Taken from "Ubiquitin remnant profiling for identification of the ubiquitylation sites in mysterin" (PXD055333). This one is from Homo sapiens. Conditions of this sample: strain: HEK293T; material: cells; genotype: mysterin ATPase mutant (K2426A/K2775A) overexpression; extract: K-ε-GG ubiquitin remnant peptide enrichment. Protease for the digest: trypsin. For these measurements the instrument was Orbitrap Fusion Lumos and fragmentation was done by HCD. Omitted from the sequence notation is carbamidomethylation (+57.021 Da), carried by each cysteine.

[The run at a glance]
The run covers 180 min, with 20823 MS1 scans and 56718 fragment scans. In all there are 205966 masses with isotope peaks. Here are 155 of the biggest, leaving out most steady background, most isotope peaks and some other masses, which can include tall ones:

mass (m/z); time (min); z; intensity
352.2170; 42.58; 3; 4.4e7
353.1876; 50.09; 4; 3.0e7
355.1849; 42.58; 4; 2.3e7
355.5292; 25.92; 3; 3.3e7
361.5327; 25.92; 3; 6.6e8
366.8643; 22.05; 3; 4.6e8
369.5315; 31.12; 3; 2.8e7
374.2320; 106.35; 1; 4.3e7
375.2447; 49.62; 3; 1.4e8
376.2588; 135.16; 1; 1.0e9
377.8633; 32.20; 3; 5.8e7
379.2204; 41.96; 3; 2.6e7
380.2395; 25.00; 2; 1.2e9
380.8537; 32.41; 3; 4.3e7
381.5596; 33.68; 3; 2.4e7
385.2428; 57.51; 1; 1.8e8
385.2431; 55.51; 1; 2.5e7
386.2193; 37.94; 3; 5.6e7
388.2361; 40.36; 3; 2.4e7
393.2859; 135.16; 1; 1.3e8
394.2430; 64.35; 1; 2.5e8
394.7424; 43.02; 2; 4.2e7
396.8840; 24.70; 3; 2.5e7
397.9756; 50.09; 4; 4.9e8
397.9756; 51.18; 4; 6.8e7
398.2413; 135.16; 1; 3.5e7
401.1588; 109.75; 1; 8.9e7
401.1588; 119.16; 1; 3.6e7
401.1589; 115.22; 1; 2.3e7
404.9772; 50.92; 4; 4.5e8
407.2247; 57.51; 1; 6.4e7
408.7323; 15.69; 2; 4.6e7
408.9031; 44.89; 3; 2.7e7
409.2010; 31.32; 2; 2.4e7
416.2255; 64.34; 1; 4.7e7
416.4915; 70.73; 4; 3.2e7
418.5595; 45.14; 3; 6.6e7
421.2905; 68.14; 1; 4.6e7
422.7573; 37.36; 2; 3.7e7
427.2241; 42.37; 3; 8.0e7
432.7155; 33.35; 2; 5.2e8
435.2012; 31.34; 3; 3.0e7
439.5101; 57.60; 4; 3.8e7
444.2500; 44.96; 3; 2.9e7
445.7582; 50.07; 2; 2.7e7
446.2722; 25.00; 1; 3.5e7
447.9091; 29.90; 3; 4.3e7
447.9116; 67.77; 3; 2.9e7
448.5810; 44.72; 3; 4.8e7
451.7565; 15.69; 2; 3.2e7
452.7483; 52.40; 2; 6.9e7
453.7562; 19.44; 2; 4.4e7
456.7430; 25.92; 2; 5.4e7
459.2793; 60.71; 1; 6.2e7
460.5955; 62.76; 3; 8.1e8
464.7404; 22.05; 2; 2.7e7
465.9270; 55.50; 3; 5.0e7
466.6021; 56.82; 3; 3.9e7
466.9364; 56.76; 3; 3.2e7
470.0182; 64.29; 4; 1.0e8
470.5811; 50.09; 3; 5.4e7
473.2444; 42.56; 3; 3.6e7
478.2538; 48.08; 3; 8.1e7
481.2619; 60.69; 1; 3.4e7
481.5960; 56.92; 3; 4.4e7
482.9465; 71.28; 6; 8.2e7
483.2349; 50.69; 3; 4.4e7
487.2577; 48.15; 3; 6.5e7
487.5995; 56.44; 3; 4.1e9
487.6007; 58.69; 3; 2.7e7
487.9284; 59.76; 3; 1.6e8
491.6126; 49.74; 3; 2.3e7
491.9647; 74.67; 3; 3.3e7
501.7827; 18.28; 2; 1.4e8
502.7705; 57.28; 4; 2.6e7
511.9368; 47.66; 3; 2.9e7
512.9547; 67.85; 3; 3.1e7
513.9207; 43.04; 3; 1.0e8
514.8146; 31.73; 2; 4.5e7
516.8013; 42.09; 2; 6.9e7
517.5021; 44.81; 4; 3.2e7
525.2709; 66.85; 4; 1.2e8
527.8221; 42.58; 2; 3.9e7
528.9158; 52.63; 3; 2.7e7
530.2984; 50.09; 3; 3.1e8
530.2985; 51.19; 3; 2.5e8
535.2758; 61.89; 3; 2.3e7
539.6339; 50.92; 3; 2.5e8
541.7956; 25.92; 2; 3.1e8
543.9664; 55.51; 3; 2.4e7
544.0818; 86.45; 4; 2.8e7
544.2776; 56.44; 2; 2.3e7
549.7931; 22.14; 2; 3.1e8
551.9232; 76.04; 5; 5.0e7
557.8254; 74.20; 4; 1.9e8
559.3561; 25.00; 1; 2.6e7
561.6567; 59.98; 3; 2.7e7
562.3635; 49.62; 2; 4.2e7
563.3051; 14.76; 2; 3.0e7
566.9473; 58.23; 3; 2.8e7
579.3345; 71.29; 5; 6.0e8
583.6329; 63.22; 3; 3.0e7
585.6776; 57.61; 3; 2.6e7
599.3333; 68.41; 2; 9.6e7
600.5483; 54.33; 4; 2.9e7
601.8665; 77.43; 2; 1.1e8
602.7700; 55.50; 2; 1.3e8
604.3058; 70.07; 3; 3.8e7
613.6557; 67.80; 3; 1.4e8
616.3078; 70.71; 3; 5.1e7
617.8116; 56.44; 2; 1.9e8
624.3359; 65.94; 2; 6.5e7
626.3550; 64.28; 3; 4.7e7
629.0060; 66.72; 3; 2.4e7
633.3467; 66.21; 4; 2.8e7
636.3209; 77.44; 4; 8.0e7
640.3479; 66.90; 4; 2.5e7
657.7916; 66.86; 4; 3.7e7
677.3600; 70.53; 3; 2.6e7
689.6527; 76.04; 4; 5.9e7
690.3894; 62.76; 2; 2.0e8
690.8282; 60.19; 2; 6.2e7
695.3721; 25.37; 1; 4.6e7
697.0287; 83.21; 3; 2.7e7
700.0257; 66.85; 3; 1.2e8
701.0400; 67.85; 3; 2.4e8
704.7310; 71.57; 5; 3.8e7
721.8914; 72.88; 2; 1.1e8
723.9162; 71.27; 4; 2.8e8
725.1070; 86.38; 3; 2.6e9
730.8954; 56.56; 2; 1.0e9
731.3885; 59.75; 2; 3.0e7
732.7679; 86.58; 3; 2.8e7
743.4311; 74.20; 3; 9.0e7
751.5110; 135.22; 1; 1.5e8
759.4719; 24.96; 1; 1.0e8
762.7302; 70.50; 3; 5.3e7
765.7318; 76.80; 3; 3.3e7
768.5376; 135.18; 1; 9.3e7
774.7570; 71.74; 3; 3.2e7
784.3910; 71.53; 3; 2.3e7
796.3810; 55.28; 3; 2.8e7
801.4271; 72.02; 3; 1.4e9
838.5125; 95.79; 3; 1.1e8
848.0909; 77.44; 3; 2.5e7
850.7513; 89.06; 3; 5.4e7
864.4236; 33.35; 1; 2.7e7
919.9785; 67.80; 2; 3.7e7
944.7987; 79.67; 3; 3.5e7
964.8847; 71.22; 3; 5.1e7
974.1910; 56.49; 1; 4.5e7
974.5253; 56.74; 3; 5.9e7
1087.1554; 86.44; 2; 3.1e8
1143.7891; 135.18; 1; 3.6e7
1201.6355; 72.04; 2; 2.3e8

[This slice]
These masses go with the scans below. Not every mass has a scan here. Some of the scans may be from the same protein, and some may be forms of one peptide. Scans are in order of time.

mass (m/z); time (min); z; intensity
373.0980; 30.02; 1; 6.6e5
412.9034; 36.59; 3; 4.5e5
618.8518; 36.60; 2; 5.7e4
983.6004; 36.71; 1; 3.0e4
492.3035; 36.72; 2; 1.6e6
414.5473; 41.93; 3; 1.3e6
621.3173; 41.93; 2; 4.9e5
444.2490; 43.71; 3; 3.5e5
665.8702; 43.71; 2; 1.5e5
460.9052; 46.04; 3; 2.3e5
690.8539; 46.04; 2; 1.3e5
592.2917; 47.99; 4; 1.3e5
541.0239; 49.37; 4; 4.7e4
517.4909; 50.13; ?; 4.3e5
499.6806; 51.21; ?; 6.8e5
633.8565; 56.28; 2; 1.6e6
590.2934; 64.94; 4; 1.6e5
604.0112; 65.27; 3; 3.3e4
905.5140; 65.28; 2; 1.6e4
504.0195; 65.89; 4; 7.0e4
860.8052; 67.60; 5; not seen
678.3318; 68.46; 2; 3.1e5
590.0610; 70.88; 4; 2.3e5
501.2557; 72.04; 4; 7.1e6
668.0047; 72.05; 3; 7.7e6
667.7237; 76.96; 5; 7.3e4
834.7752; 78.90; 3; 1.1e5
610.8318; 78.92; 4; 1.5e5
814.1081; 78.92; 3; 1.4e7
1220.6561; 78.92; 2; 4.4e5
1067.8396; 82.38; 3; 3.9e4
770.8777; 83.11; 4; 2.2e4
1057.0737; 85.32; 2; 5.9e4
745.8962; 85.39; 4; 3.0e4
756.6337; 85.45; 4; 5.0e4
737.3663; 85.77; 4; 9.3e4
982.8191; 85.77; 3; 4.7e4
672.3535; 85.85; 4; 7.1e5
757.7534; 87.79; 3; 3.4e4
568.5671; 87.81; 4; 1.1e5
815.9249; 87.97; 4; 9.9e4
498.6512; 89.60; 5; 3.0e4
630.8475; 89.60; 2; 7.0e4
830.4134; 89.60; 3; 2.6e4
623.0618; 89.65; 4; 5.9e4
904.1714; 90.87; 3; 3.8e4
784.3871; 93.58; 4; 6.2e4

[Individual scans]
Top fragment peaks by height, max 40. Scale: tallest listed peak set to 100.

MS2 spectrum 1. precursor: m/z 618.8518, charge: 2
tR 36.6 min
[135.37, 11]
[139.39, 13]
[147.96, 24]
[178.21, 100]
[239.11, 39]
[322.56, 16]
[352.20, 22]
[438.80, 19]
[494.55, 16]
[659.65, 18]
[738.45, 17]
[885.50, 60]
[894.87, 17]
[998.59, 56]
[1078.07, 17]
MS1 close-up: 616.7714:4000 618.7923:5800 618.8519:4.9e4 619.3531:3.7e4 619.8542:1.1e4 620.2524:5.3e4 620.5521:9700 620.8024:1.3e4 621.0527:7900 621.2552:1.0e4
Peptide: THIFK[GG]IHAR
Match probability: 0.90
Other contenders: nothing close
Protein: 26S proteasome regulatory subunit 7 (PSMC2, P35998)
Annotation:
ion	m/z
b2	239.11
b3	352.20
y5	738.45
y6	885.50
y7	998.59

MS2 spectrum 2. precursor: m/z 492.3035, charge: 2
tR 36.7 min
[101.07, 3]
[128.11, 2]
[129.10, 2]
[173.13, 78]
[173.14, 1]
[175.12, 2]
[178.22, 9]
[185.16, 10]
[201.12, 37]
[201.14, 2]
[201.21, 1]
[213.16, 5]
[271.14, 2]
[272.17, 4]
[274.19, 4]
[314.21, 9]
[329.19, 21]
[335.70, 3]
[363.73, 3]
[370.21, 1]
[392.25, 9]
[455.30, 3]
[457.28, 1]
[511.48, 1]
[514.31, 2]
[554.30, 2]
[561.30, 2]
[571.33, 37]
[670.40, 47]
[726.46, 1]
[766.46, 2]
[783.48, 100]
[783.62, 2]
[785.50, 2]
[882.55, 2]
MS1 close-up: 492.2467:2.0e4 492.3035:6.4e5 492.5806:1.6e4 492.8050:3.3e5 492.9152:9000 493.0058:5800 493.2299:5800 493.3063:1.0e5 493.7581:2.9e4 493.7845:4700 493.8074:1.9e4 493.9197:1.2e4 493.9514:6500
Peptide: TVIVK[GG]GPR
Match probability: 0.99
Other contenders: nothing close
Protein: Large ribosomal subunit protein uL6 (RPL9, P32969)
Annotation:
ion	m/z
a2	173.13
y1	175.12
internal-VI-CO	185.16
b2	201.12
internal-VI	213.16
y2	272.17
b3	314.21
y3	329.19
y5 2+	335.70
y6 2+	392.25
internal-IVK[GG]	455.30
y4	571.33
y5	670.40
y6	783.48
y7	882.55

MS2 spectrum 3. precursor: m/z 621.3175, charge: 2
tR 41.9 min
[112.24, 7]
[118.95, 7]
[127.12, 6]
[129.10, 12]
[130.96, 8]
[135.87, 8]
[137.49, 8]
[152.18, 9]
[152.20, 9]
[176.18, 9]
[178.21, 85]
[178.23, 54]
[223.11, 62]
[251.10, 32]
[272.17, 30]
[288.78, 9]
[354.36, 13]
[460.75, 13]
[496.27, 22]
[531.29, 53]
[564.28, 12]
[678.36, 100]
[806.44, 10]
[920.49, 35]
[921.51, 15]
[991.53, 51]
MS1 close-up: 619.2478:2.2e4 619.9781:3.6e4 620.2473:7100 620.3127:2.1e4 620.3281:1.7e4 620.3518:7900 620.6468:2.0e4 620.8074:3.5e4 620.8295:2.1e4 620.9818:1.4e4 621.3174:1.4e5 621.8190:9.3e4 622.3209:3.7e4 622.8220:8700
Peptide: SYAK[GG]FSATPR
Match probability: 0.99
Other contenders: nothing close
Protein: 26S proteasome regulatory subunit 7 (PSMC2, P35998)
Annotation:
ion	m/z
a2	223.11
b2	251.10
y2	272.17
y7 2+	460.75
y8 2+	496.27
y5	531.29
b4	564.28
y6	678.36
y7	920.49
y8	991.53

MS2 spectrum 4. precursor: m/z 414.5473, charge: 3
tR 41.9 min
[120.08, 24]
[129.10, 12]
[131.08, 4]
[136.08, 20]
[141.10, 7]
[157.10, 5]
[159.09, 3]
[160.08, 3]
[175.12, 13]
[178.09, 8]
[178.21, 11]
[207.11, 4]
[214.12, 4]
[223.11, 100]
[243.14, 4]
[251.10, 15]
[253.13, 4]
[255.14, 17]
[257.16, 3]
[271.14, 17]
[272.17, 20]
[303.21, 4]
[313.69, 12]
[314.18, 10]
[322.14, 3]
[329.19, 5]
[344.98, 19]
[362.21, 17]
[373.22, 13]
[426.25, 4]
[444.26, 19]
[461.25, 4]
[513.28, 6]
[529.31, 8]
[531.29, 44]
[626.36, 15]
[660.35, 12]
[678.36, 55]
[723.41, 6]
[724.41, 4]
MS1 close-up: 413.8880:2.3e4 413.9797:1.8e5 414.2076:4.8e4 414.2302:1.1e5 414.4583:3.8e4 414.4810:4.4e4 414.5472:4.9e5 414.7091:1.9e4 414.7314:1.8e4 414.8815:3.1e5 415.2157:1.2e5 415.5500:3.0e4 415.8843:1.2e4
The same neutral mass as scan 3, at another charge and at about the same time. The peaks in common include that scan's b2, y2, y5 and y6.
Peptide: SYAK[GG]FSATPR
Match probability: 0.99
Other contenders: nothing close
Protein: 26S proteasome regulatory subunit 7 (PSMC2, P35998)
Annotation:
ion	m/z
immonium F	120.08
immonium Y	136.08
y1	175.12
y4-NH3 2+	214.12
a2	223.11
b2	251.10
y2-NH3	255.14
y2	272.17
internal-AK[GG]	314.18
b3	322.14
y3	373.22
y4-H2O	426.25
y4	444.26
internal-AK[GG]F	461.25
y5-H2O	513.28
y5	531.29
y6-H2O	660.35
y6	678.36

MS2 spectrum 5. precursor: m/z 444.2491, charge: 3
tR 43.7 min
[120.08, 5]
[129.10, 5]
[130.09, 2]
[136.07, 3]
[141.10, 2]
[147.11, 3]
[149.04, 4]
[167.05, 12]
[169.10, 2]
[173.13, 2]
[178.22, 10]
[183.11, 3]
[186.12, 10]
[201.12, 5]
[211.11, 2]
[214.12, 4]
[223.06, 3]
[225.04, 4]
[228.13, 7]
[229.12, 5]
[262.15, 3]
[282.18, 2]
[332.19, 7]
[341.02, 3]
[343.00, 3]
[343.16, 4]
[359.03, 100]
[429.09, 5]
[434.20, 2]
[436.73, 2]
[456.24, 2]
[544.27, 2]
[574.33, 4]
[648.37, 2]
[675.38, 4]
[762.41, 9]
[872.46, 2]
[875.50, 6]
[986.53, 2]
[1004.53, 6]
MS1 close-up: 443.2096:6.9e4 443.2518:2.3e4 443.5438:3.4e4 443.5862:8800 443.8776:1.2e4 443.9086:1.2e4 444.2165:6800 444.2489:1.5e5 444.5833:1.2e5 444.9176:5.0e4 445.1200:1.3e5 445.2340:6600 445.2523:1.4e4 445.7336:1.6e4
Peptide: INVELSTK[GG]GQK
Match probability: 0.99
Other contenders: nothing close
Protein: RNA-binding protein 14 (RBM14, Q96PK6)
Annotation:
ion	m/z
y1-H2O	129.10
y1-NH3	130.09
y1	147.11
b2-NH3	211.11
b2	228.13
y3	332.19
internal-NVE	343.16
b4	456.24
y4	574.33
y5	675.38
y6	762.41
y7	875.50
y8-H2O	986.53
y8	1004.53

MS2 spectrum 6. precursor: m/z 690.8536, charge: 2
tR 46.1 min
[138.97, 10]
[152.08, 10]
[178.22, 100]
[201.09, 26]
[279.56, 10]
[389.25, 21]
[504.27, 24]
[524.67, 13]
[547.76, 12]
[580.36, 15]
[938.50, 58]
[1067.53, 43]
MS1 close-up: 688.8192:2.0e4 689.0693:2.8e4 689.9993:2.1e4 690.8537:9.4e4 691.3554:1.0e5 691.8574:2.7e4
Peptide: EAIEGTYIDK[GG]K
Match probability: 0.95
Other contenders: nothing close
Protein: Small ribosomal subunit protein uS17 (RPS11, P62280)
Annotation:
ion	m/z
b2	201.09
y2	389.25
y3	504.27
y7	938.50
y8	1067.53

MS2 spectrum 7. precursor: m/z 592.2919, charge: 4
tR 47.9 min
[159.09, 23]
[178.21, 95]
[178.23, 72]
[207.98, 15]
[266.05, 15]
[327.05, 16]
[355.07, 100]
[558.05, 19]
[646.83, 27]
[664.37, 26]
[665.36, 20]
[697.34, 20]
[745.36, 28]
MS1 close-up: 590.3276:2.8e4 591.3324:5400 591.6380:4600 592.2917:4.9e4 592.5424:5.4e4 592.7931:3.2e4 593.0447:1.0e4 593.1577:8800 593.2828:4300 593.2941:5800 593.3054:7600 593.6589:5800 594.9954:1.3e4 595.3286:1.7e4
Peptide: KLGEMWNNTAADDKQPYEKK
Match probability: 0.60
Other contenders: nothing close
Protein: High mobility group protein B1 (HMGB1, P09429), if the peptide is right
Annotation:
ion	m/z
immonium W	159.09
y11 2+	646.83
y5	664.37
y12 2+	697.34
b6	745.36

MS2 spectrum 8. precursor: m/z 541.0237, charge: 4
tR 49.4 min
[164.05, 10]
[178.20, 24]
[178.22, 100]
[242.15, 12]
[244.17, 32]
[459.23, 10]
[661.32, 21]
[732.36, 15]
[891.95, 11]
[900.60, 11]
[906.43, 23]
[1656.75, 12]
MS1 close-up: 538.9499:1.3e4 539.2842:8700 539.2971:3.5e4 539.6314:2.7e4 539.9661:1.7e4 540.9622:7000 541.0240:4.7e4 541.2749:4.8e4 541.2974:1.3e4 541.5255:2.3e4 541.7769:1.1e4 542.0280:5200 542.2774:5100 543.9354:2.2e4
Peptide: LQQLKDETGELSSADEK[GG]R
Match probability: 0.60
Other contenders: nothing close
Protein: Regulator of nonsense transcripts 1 (UPF1, Q92900), if the peptide is right
Annotation:
ion	m/z
b2	242.15
y4	661.32
y5	732.36
y7	906.43

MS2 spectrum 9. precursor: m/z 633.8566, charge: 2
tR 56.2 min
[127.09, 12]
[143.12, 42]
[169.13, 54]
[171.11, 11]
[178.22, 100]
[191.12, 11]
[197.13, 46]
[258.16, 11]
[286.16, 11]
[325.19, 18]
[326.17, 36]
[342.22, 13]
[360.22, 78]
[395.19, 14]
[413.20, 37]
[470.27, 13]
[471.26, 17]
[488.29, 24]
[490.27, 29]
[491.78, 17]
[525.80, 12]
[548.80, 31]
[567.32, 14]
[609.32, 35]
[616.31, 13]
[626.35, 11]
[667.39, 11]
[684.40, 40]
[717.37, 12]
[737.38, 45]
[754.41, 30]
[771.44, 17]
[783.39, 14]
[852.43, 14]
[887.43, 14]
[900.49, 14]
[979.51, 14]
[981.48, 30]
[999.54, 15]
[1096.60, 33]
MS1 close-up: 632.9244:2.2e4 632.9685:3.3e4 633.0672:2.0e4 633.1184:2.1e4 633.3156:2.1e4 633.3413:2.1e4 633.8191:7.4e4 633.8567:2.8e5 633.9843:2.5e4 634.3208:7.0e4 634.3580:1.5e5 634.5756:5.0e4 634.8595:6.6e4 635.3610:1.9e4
Peptide: AVPVESPVQK[GG]V
Match probability: 0.99
Other contenders: nothing close
Protein: Adenosine 3'-phospho 5'-phosphosulfate transporter 1 (SLC35B2, Q8TB61)
Annotation:
ion	m/z
a2	143.12
b2	171.11
internal-PVQ	325.19
internal-PVE	326.17
y2-H2O	342.22
y2	360.22
internal-PVES	413.20
y3-H2O	470.27
y3-NH3	471.26
y3	488.29
y9 2+	548.80
internal-PVQK[GG]	567.32
internal-PVESPV	609.32
y5-NH3	667.39
y5	684.40
y6-NH3	754.41
y6	771.44
y7	900.49
y8	999.54
y9	1096.60

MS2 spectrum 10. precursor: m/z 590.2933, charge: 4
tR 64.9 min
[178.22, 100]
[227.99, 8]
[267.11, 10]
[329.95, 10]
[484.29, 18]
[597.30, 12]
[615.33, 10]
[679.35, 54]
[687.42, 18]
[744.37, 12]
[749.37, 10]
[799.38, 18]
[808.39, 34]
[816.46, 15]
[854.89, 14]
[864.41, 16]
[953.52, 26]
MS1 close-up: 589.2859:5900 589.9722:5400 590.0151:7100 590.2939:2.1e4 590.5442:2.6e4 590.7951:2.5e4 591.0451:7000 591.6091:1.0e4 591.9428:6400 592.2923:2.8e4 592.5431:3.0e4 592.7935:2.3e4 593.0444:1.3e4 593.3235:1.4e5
Peptide: LK[GG]QMQEEFQEHEAQLLSR
Match probability: 0.90
Other contenders: nothing close
Protein: Mitochondrial ubiquitin ligase activator of NFKB 1 (MUL1, Q969V5)
Annotation:
ion	m/z
b3	484.29
y10-NH3 2+	597.30
b4	615.33
y11 2+	679.35
y6	687.42
y13-H2O 2+	799.38
y13 2+	808.39
y7	816.46
y8	953.52

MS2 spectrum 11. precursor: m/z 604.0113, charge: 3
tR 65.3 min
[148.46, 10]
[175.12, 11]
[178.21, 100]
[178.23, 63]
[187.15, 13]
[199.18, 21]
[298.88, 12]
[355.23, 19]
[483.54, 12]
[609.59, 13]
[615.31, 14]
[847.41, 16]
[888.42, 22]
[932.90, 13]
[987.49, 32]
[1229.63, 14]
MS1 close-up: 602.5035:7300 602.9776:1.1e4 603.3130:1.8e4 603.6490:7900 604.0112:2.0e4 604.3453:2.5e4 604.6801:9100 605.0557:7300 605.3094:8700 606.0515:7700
Peptide: LLQLLK[GG]VQNEDVQR
Match probability: 0.90
Other contenders: nothing close
Protein: Isoform 1 of Plakophilin-2 (PKP2, Q99959-2) (or a close relative)
Annotation:
ion	m/z
y1	175.12
a2	199.18
b3	355.23
y9 2+	615.31
y7	888.42
y8	987.49
y9	1229.63

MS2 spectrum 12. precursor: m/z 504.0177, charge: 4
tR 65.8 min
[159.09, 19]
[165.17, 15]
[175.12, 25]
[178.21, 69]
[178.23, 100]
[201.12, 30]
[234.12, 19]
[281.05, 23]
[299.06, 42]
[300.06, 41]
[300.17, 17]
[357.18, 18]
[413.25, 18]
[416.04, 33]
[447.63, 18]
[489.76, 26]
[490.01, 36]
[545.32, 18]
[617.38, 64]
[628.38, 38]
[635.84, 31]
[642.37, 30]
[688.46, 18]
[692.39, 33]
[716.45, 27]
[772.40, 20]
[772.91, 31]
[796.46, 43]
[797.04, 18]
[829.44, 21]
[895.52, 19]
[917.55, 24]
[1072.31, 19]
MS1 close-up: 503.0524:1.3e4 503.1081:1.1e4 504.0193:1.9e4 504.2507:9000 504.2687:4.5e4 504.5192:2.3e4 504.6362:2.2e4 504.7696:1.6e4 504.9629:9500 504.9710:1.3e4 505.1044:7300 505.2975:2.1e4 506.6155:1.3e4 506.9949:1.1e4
Peptide: GGK[GG]ICLTDHFKPLWAR
Match probability: 0.90
Other contenders: nothing close
Protein: Ubiquitin-fold modifier-conjugating enzyme 1 (UFC1, Q9Y3C8)
Annotation:
ion	m/z
immonium W	159.09
y1	175.12
y15 4+	489.76
y15 4+ isotope	490.01
y4	545.32
y10 2+	635.84
y5	642.37
y11 2+	692.39
y12 2+	772.40
y12 2+ isotope	772.91
y7	917.55

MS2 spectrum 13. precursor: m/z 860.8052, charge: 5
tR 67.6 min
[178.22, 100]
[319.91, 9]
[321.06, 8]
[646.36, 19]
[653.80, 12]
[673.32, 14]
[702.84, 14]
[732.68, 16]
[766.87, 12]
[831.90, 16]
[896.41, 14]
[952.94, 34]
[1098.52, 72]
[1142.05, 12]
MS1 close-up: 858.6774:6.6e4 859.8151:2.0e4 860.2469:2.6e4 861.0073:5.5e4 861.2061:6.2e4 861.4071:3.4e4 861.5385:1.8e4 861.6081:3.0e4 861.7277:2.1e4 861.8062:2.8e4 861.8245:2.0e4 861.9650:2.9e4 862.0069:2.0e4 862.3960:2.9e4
Peptide: VDLHTSGEHSELVQEENLSPGTQTPSNDK[GG]ASMLQEYSK
Match probability: 0.55
Other contenders: nothing close
Protein: Zinc finger protein 281 (ZNF281, Q9Y2X9), if the peptide is right
Annotation:
ion	m/z
b18 3+	673.32
b13 2+	702.84
y19 3+	732.68
b14 2+	766.87
b17 2+	952.94
y19 2+	1098.52

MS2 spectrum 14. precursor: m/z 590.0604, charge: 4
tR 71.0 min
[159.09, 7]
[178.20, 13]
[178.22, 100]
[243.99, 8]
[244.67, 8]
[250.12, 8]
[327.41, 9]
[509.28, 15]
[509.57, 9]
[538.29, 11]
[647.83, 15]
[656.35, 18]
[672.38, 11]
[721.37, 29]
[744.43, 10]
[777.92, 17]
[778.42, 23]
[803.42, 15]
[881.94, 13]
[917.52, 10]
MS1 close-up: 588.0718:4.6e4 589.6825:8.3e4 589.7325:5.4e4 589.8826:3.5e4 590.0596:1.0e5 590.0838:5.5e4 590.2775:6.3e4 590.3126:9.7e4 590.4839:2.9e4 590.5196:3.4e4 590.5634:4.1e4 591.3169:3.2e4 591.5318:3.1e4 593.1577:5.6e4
Peptide: RPPSAFFLFCSEYRPK[GG]IK
Match probability: 0.75
Other contenders: RPPSAFFLFCSEYRPKIK[GG] 0.15
Localization is not certain.
Protein: High mobility group protein B1 (HMGB1, P09429)
Annotation (best match):
ion	m/z
b5	509.28
y9 2+	647.83
b6	656.35
y10 2+	721.37
y11 2+	777.92
y11 2+ isotope	778.42
b7	803.42

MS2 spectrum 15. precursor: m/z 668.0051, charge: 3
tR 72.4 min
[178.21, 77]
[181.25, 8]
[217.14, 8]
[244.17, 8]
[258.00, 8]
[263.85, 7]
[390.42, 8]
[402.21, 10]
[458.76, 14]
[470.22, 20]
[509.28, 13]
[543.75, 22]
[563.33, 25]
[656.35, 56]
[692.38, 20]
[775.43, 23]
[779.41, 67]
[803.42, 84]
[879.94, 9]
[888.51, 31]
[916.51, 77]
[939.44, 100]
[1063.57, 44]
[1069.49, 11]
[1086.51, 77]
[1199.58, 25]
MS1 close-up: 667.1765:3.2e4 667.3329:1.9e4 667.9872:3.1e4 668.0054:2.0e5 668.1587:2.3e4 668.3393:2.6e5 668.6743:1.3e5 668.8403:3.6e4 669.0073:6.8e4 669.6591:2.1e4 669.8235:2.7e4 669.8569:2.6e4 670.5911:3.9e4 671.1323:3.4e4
Peptide: RPPSAFFLFCSEYRPK
Match probability: 0.99
Other contenders: nothing close
Protein: High mobility group protein B1 (HMGB1, P09429)
Annotation:
ion	m/z
y2	244.17
b7 2+	402.21
b8 2+	458.76
y7 2+	470.22
b5	509.28
y8 2+	543.75
y4	563.33
b6	656.35
y5	692.38
y6	779.41
b7	803.42
a8	888.51
b8	916.51
y7	939.44
b9	1063.57
y8-NH3	1069.49
y8	1086.51
y9	1199.58

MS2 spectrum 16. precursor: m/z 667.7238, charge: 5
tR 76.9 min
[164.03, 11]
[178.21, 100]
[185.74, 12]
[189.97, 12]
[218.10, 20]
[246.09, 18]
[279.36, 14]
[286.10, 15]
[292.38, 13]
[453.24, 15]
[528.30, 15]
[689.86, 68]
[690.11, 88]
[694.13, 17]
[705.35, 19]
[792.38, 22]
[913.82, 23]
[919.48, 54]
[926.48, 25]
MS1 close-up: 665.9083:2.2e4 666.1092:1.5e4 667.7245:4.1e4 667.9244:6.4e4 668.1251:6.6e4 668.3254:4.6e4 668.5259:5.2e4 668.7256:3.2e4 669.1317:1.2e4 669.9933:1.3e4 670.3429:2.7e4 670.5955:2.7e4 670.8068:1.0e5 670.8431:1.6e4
Peptide: NMDSMPELQKLQQLK[GG]DETGELSSADEKR
Match probability: 0.30
Other contenders: NMDSMPELQK[GG]LQQLKDETGELSSADEKR 0.30
Localization is not certain.
Protein: Regulator of nonsense transcripts 1 (UPF1, Q92900), if the peptide is right
Annotation (best match):
ion	m/z
a2	218.10
b2	246.09
y8 2+	453.24
y6	705.35
y7	792.38

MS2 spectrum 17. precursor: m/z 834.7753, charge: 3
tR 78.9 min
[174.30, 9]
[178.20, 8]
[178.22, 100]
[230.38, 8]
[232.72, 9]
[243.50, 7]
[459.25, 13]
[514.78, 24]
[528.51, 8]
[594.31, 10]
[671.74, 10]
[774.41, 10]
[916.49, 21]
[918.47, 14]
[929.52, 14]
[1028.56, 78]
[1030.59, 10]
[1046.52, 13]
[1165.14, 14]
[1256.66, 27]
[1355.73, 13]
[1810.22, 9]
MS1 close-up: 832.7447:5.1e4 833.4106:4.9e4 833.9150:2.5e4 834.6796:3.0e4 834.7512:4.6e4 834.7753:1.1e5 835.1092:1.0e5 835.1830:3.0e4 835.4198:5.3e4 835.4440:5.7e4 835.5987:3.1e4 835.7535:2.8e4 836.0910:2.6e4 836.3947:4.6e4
Peptide: M[Oxidation]K[GG]TILSNQTVDIPENVDITLK
Match probability: 0.90
Other contenders: nothing close
Protein: Large ribosomal subunit protein uL6 (RPL9, P32969)
Annotation:
ion	m/z
y9 2+	514.78
b7	918.47
y9	1028.56
b8	1046.52
y11	1256.66
y12	1355.73

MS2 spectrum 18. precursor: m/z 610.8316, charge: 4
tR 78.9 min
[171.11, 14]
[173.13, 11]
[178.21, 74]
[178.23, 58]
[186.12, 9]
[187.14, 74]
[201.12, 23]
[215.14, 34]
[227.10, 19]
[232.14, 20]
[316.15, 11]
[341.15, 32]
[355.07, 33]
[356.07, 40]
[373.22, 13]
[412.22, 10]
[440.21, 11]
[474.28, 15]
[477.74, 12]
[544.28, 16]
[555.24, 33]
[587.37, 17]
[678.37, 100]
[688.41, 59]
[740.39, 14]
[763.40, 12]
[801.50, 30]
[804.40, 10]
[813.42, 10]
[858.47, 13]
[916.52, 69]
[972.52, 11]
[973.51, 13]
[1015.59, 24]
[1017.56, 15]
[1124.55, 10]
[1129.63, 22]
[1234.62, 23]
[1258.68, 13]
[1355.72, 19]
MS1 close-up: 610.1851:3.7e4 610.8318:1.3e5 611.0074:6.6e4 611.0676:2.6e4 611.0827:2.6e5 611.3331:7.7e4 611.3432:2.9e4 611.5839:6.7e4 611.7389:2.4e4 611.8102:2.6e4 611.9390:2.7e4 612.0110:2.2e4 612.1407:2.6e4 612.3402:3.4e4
Peptide: TILSNQTVDIPENVDITLK[GG]GR
Match probability: 0.99
Other contenders: nothing close
Protein: Large ribosomal subunit protein uL6 (RPL9, P32969)
Annotation:
ion	m/z
internal-LS-CO	173.13
a2	187.14
internal-LS	201.12
b2	215.14
internal-PE	227.10
y2	232.14
internal-TVD	316.15
internal-PEN	341.15
internal-PENV	440.21
y3	474.28
internal-PENVD	555.24
y4	587.37
y11 2+	678.37
y5	688.41
b7-H2O	740.39
y6	801.50
y7	916.52
y8	1015.59
y9	1129.63
y10	1258.68
y11	1355.72

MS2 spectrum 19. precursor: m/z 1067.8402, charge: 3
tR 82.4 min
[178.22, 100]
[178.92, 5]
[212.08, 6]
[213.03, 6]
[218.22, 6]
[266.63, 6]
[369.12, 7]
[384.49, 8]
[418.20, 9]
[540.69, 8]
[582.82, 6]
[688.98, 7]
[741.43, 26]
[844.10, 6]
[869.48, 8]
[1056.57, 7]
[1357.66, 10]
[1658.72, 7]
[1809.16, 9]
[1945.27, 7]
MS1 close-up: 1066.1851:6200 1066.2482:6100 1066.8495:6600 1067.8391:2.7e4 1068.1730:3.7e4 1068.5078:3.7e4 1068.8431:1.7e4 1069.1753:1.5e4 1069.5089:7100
Peptide: QPCASQSSLK[GG]DINWDSSQWQPLIQDR
Match probability: 0.60
Other contenders: nothing close
Protein: Regulator of nonsense transcripts 1 (UPF1, Q92900), if the peptide is right
Annotation:
ion	m/z
b3-NH3	369.12
y3	418.20
y6	741.43
y7	869.48
y11	1357.66

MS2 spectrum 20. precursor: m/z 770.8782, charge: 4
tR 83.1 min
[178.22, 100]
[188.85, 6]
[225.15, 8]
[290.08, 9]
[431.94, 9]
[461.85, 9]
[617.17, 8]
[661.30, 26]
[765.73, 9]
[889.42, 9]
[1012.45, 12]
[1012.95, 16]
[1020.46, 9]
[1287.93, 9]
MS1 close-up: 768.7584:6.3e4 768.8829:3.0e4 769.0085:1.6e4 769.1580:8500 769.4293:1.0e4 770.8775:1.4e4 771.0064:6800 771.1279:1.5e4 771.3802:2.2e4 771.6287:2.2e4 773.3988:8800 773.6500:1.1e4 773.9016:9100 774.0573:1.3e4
Peptide: LGIPQK[GG]SLSCSEEFKELMDLPTCGAR
Match probability: 0.30
Other contenders: LGIPQKSLSCSEEFK[GG]ELMDLPTCGAR 0.30
Localization is not certain.
Protein: Protein MCM10 homolog (MCM10, Q7L590), if the peptide is right
Annotation (best match):
ion	m/z
y6	661.30
y8	889.42
y17-H2O 2+	1012.95
y9	1020.46

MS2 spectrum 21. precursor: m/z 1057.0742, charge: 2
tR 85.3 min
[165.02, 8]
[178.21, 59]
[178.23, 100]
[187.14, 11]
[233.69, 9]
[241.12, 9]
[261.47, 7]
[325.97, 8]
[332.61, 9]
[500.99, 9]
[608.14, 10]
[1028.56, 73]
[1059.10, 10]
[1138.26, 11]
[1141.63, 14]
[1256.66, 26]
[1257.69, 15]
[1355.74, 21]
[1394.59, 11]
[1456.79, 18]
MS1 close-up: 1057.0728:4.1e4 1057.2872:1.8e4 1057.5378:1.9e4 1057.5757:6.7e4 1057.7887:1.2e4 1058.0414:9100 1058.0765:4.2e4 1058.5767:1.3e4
Compared with scan 17, the neutral mass is about 389.17 Da lighter. Recurring here: that scan's y9, y11 and y12.
Peptide: TILSNQTVDIPENVDITLK
Match probability: 0.90
Other contenders: nothing close
Protein: Large ribosomal subunit protein uL6 (RPL9, P32969)
Annotation:
ion	m/z
a2	187.14
y9	1028.56
y10	1141.63
y11	1256.66
y12	1355.74
y13	1456.79

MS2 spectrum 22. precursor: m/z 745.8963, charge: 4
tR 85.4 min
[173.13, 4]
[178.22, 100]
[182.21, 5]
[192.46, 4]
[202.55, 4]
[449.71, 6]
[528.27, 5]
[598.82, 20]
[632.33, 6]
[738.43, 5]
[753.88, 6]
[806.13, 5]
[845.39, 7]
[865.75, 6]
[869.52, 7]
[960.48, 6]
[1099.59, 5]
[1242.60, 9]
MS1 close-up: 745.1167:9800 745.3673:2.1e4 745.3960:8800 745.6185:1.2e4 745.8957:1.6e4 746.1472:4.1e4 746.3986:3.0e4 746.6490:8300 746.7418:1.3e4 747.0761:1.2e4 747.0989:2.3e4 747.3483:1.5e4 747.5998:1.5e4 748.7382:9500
Peptide: KINELTGIK[GG]ESDTGLAPPALWDLAADK
Match probability: 0.40
Other contenders: K[GG]INELTGIKESDTGLAPPALWDLAADK 0.20
Localization is not certain.
Protein: 26S proteasome regulatory subunit 7 (PSMC2, P35998), if the peptide is right
Annotation (best match):
ion	m/z
y11 2+	598.82
y6	632.33
b8	869.52
y10	1099.59

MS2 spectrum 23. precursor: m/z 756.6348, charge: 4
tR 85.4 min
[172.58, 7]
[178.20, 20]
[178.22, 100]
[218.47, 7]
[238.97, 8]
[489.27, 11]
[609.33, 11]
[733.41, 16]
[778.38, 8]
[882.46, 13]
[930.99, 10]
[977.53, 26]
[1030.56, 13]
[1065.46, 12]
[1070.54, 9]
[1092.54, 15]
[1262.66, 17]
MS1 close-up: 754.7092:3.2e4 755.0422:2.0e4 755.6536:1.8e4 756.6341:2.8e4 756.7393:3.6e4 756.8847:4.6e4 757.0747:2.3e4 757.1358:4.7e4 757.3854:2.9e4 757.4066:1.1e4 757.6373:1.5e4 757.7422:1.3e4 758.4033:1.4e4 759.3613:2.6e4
Peptide: VCGDSDKGFVVINQK[GG]GIDPFSLDALSK
Match probability: 0.50
Other contenders: VCGDSDK[GG]GFVVINQKGIDPFSLDALSK 0.05
Localization is not certain.
Protein: T-complex protein 1 subunit zeta (CCT6A, P40227), if the peptide is right
Annotation (best match):
ion	m/z
y9 2+	489.27
y7	733.41
y9	977.53
b10	1065.46
y10	1092.54
y12	1262.66

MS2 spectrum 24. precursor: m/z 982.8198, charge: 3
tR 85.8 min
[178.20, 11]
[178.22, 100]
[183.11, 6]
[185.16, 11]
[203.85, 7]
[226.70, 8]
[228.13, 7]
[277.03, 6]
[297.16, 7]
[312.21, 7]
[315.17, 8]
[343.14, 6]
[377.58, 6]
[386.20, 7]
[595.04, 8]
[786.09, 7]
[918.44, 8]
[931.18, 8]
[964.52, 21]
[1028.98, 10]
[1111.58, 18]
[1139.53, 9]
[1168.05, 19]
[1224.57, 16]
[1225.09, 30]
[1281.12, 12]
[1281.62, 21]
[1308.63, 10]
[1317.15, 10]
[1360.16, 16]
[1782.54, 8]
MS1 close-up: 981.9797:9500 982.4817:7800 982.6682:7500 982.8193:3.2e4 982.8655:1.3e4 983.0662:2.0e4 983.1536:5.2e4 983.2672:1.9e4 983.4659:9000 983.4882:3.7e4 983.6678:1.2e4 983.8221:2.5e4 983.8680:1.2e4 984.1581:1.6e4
Peptide: LNSAIIYDRDFSYNYFGFK[GG]TLER
Match probability: 0.90
Other contenders: nothing close
Protein: Ribonucleoside-diphosphate reductase large subunit (RRM1, P23921)
Annotation:
ion	m/z
b2	228.13
b3-H2O	297.16
b3	315.17
b4	386.20
b15 2+	918.44
y7	964.52
y15 2+	1028.98
y8	1111.58
y17 2+	1168.05
y18 2+	1224.57
y19 2+	1281.12
y19 2+ isotope	1281.62
y21 2+	1360.16

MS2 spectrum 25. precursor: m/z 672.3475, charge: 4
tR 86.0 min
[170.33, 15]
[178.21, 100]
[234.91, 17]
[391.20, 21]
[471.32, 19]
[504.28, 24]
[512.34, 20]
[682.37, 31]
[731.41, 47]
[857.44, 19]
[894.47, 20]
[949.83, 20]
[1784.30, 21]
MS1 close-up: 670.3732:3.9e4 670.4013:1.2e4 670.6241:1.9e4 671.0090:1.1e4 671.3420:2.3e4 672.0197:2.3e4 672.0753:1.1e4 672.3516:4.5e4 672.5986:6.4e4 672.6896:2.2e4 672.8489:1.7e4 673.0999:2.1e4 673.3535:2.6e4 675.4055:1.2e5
Peptide: VSVGIHK[GG]EDIDAAIETYNLLSER
Match probability: 0.60
Other contenders: nothing close
Protein: Ribonucleoside-diphosphate reductase large subunit (RRM1, P23921), if the peptide is right
Annotation:
ion	m/z
y3	391.20
y4	504.28
y6	731.41
y7	894.47

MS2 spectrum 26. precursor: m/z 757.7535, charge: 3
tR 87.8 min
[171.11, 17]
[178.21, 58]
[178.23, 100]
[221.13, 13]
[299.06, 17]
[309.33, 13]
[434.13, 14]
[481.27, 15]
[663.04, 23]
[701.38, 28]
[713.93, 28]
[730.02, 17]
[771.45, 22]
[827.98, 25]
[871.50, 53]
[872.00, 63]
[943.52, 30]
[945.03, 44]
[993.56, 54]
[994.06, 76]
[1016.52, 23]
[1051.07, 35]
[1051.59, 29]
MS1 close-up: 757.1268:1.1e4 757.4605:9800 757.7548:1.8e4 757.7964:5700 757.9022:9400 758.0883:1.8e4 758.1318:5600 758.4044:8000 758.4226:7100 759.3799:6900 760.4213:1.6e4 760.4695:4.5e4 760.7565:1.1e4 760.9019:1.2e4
Peptide: GIDPFSLDALSK[GG]EGIVALRR
Match probability: 0.90
Other contenders: nothing close
Protein: T-complex protein 1 subunit zeta (CCT6A, P40227)
Annotation:
ion	m/z
b2	171.11
y12 2+	713.93
y13 2+	771.45
y14 2+	827.98
y15 2+	871.50
y15 2+ isotope	872.00
y16 2+	945.03
y17 2+	993.56
y17 2+ isotope	994.06
y18 2+	1051.07

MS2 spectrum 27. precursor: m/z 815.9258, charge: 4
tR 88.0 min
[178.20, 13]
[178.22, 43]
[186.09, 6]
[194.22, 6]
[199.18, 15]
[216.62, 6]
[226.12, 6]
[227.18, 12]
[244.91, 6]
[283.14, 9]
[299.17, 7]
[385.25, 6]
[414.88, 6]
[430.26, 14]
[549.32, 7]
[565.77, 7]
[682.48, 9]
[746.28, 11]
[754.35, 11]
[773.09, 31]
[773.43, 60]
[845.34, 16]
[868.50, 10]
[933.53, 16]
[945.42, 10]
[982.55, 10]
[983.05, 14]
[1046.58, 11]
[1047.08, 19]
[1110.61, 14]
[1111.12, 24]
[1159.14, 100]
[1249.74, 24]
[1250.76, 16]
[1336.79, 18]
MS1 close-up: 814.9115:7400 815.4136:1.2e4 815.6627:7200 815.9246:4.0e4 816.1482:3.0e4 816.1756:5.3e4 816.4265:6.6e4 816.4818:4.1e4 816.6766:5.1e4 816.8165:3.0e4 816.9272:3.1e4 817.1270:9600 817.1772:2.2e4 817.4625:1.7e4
Peptide: NAIDDGCVVPGAGAVEVAMAEALIKHK[GG]PSVK
Match probability: 0.45
Other contenders: NAIDDGCVVPGAGAVEVAMAEALIK[GG]HKPSVK 0.45
Localization is not certain.
Protein: T-complex protein 1 subunit zeta (CCT6A, P40227)
Annotation (best match):
ion	m/z
b2	186.09
internal-PGA	226.12
internal-PGAG	283.14
b3	299.17
y4	430.26
b7	746.28
y22 3+	773.09
y22 3+ isotope	773.43
b8	845.34
y15 2+	868.50
y17 2+	982.55
y17 2+ isotope	983.05
y19 2+	1046.58
y19 2+ isotope	1047.08
y21 2+	1110.61
y22 2+	1159.14

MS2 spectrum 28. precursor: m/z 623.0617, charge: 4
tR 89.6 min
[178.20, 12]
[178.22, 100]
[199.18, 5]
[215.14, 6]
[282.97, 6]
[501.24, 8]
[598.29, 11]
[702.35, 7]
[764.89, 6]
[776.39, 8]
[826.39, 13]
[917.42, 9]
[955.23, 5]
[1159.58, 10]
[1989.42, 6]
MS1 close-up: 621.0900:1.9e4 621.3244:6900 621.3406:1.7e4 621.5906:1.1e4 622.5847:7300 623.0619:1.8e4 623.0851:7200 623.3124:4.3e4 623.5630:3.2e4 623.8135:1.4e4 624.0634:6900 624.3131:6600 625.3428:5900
Peptide: KQDEPIDLFMIEIMEMK[GG]HK
Match probability: 0.85
Other contenders: nothing close
Protein: T-complex protein 1 subunit zeta (CCT6A, P40227)
Annotation:
ion	m/z
b4	501.24
b5	598.29
y10 2+	702.35
b7	826.39
y6	917.42
y8	1159.58

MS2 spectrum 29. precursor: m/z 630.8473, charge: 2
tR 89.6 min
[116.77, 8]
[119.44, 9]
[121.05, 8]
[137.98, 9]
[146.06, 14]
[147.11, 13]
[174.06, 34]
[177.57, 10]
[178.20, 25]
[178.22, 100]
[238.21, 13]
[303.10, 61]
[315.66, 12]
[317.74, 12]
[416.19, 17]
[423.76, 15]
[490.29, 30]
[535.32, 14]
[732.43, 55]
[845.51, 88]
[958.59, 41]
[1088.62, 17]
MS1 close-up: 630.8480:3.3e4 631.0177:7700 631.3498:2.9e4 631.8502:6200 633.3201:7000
Peptide: no confident match

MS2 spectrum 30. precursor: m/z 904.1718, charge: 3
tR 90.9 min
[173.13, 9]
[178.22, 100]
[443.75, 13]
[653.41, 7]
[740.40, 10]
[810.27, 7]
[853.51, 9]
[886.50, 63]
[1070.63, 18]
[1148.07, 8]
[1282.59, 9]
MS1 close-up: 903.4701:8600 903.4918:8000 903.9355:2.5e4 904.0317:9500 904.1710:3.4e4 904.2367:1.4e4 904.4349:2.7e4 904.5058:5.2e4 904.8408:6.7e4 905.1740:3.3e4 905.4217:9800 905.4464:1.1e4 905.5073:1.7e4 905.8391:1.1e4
Peptide: TVLGQQILGQLDSSSLALPSEAK[GG]LK
Match probability: 0.50
Other contenders: TVLGQQILGQLDSSSLALPSEAKLK[GG] 0.05
Localization is not certain.
Protein: Isoform 1 of Plakophilin-2 (PKP2, Q99959-2) (or a close relative), if the peptide is right
Annotation (best match):
ion	m/z
a2	173.13
y7 2+	443.75
b8	853.51
y7	886.50
y9	1070.63

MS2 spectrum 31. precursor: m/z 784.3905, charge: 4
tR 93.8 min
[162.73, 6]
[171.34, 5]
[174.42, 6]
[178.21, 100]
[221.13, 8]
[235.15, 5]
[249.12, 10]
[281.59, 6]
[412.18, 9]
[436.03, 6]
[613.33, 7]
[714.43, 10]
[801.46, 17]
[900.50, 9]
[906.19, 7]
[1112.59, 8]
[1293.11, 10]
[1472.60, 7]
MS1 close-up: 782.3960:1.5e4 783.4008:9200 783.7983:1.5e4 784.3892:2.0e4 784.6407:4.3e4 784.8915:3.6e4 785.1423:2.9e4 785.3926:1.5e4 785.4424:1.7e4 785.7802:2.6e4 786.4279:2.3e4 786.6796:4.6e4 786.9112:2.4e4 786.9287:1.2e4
Peptide: TFYVQADSPEEMHSWIK[GG]AVSGAIVAQR
Match probability: 0.60
Other contenders: nothing close
Protein: Pleckstrin homology domain-containing family A member 1 (PLEKHA1, Q9HB21), if the peptide is right
Annotation:
ion	m/z
a2	221.13
b2	249.12
b3	412.18
y7	714.43
y8	801.46

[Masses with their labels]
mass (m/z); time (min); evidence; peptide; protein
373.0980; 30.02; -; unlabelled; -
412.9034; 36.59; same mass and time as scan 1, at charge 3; THIFK[GG]IHAR; PSMC2
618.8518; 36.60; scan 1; THIFK[GG]IHAR; PSMC2
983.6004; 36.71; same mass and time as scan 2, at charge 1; TVIVK[GG]GPR; RPL9
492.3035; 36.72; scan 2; TVIVK[GG]GPR; RPL9
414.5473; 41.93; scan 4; SYAK[GG]FSATPR; PSMC2
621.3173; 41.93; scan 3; SYAK[GG]FSATPR; PSMC2
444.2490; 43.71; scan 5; INVELSTK[GG]GQK; RBM14
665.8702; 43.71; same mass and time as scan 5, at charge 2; INVELSTK[GG]GQK; RBM14
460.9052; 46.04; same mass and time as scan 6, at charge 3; EAIEGTYIDK[GG]K; RPS11
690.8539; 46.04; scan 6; EAIEGTYIDK[GG]K; RPS11
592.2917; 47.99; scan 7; KLGEMWNNTAADDKQPYEKK (uncertain); HMGB1, if the peptide is right
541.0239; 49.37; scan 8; LQQLKDETGELSSADEK[GG]R (uncertain); UPF1, if the peptide is right
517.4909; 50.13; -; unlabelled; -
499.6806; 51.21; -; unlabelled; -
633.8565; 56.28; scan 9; AVPVESPVQK[GG]V; SLC35B2
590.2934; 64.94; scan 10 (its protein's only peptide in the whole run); LK[GG]QMQEEFQEHEAQLLSR; MUL1 (rests on one peptide)
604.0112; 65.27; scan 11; LLQLLK[GG]VQNEDVQR; PKP2 (or a close relative)
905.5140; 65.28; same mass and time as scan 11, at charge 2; LLQLLK[GG]VQNEDVQR; PKP2 (or a close relative)
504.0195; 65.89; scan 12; GGK[GG]ICLTDHFKPLWAR; UFC1
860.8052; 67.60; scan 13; VDLHTSGEHSELVQEENLSPGTQTPSNDK[GG]ASMLQEYSK (uncertain); ZNF281, if the peptide is right
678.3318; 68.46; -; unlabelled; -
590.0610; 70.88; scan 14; RPPSAFFLFCSEYRPK[GG]IK (site uncertain); HMGB1
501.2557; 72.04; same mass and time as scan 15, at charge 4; RPPSAFFLFCSEYRPK; HMGB1
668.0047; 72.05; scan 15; RPPSAFFLFCSEYRPK; HMGB1
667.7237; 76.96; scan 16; NMDSMPELQKLQQLK[GG]DETGELSSADEKR (only a guess); UPF1, if the peptide is right
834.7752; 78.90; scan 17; M[Oxidation]K[GG]TILSNQTVDIPENVDITLK; RPL9
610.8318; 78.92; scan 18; TILSNQTVDIPENVDITLK[GG]GR; RPL9
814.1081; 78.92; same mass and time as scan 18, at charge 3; TILSNQTVDIPENVDITLK[GG]GR; RPL9
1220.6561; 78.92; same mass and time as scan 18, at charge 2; TILSNQTVDIPENVDITLK[GG]GR; RPL9
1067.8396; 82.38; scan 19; QPCASQSSLK[GG]DINWDSSQWQPLIQDR (uncertain); UPF1, if the peptide is right
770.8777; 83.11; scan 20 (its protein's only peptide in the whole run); LGIPQK[GG]SLSCSEEFKELMDLPTCGAR (only a guess); MCM10, if the peptide is right (rests on one peptide)
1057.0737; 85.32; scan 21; TILSNQTVDIPENVDITLK; RPL9
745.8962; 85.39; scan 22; KINELTGIK[GG]ESDTGLAPPALWDLAADK (only a guess); PSMC2, if the peptide is right
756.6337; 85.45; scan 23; VCGDSDKGFVVINQK[GG]GIDPFSLDALSK (uncertain); CCT6A, if the peptide is right
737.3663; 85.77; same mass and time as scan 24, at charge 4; LNSAIIYDRDFSYNYFGFK[GG]TLER; RRM1
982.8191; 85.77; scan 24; LNSAIIYDRDFSYNYFGFK[GG]TLER; RRM1
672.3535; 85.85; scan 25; VSVGIHK[GG]EDIDAAIETYNLLSER (uncertain); RRM1, if the peptide is right
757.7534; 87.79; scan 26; GIDPFSLDALSK[GG]EGIVALRR; CCT6A
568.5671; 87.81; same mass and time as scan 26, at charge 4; GIDPFSLDALSK[GG]EGIVALRR; CCT6A
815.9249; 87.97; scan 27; NAIDDGCVVPGAGAVEVAMAEALIKHK[GG]PSVK (site uncertain); CCT6A
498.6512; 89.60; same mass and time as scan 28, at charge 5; KQDEPIDLFMIEIMEMK[GG]HK; CCT6A
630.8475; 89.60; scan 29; unlabelled; -
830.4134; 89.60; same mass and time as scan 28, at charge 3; KQDEPIDLFMIEIMEMK[GG]HK; CCT6A
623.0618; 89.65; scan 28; KQDEPIDLFMIEIMEMK[GG]HK; CCT6A
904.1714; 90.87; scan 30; TVLGQQILGQLDSSSLALPSEAK[GG]LK (uncertain); PKP2 (or a close relative), if the peptide is right
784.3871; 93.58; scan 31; TFYVQADSPEEMHSWIK[GG]AVSGAIVAQR (uncertain); PLEKHA1, if the peptide is right

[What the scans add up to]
- Scans 1, 3 and 4: 2 peptides of 26S proteasome regulatory subunit 7 (PSMC2, P35998). These scans cover residues 352-360 and 419-428 of its 433 residues. Scan 22 may belong here too.
- Scans 2, 17, 18 and 21: 4 peptides of Large ribosomal subunit protein uL6 (RPL9, P32969). These scans cover residues 1-31 of its 192 residues.
- Scans 14 and 15: 2 peptides of High mobility group protein B1 (HMGB1, P09429). These scans cover residues 97-114 of its 215 residues. Scan 7 may belong here too.
- Scans 26, 27 and 28: 3 peptides of T-complex protein 1 subunit zeta (CCT6A, P40227). These scans cover residues 181-199, 296-315 and 400-430 of its 531 residues. Scan 23 may belong here too.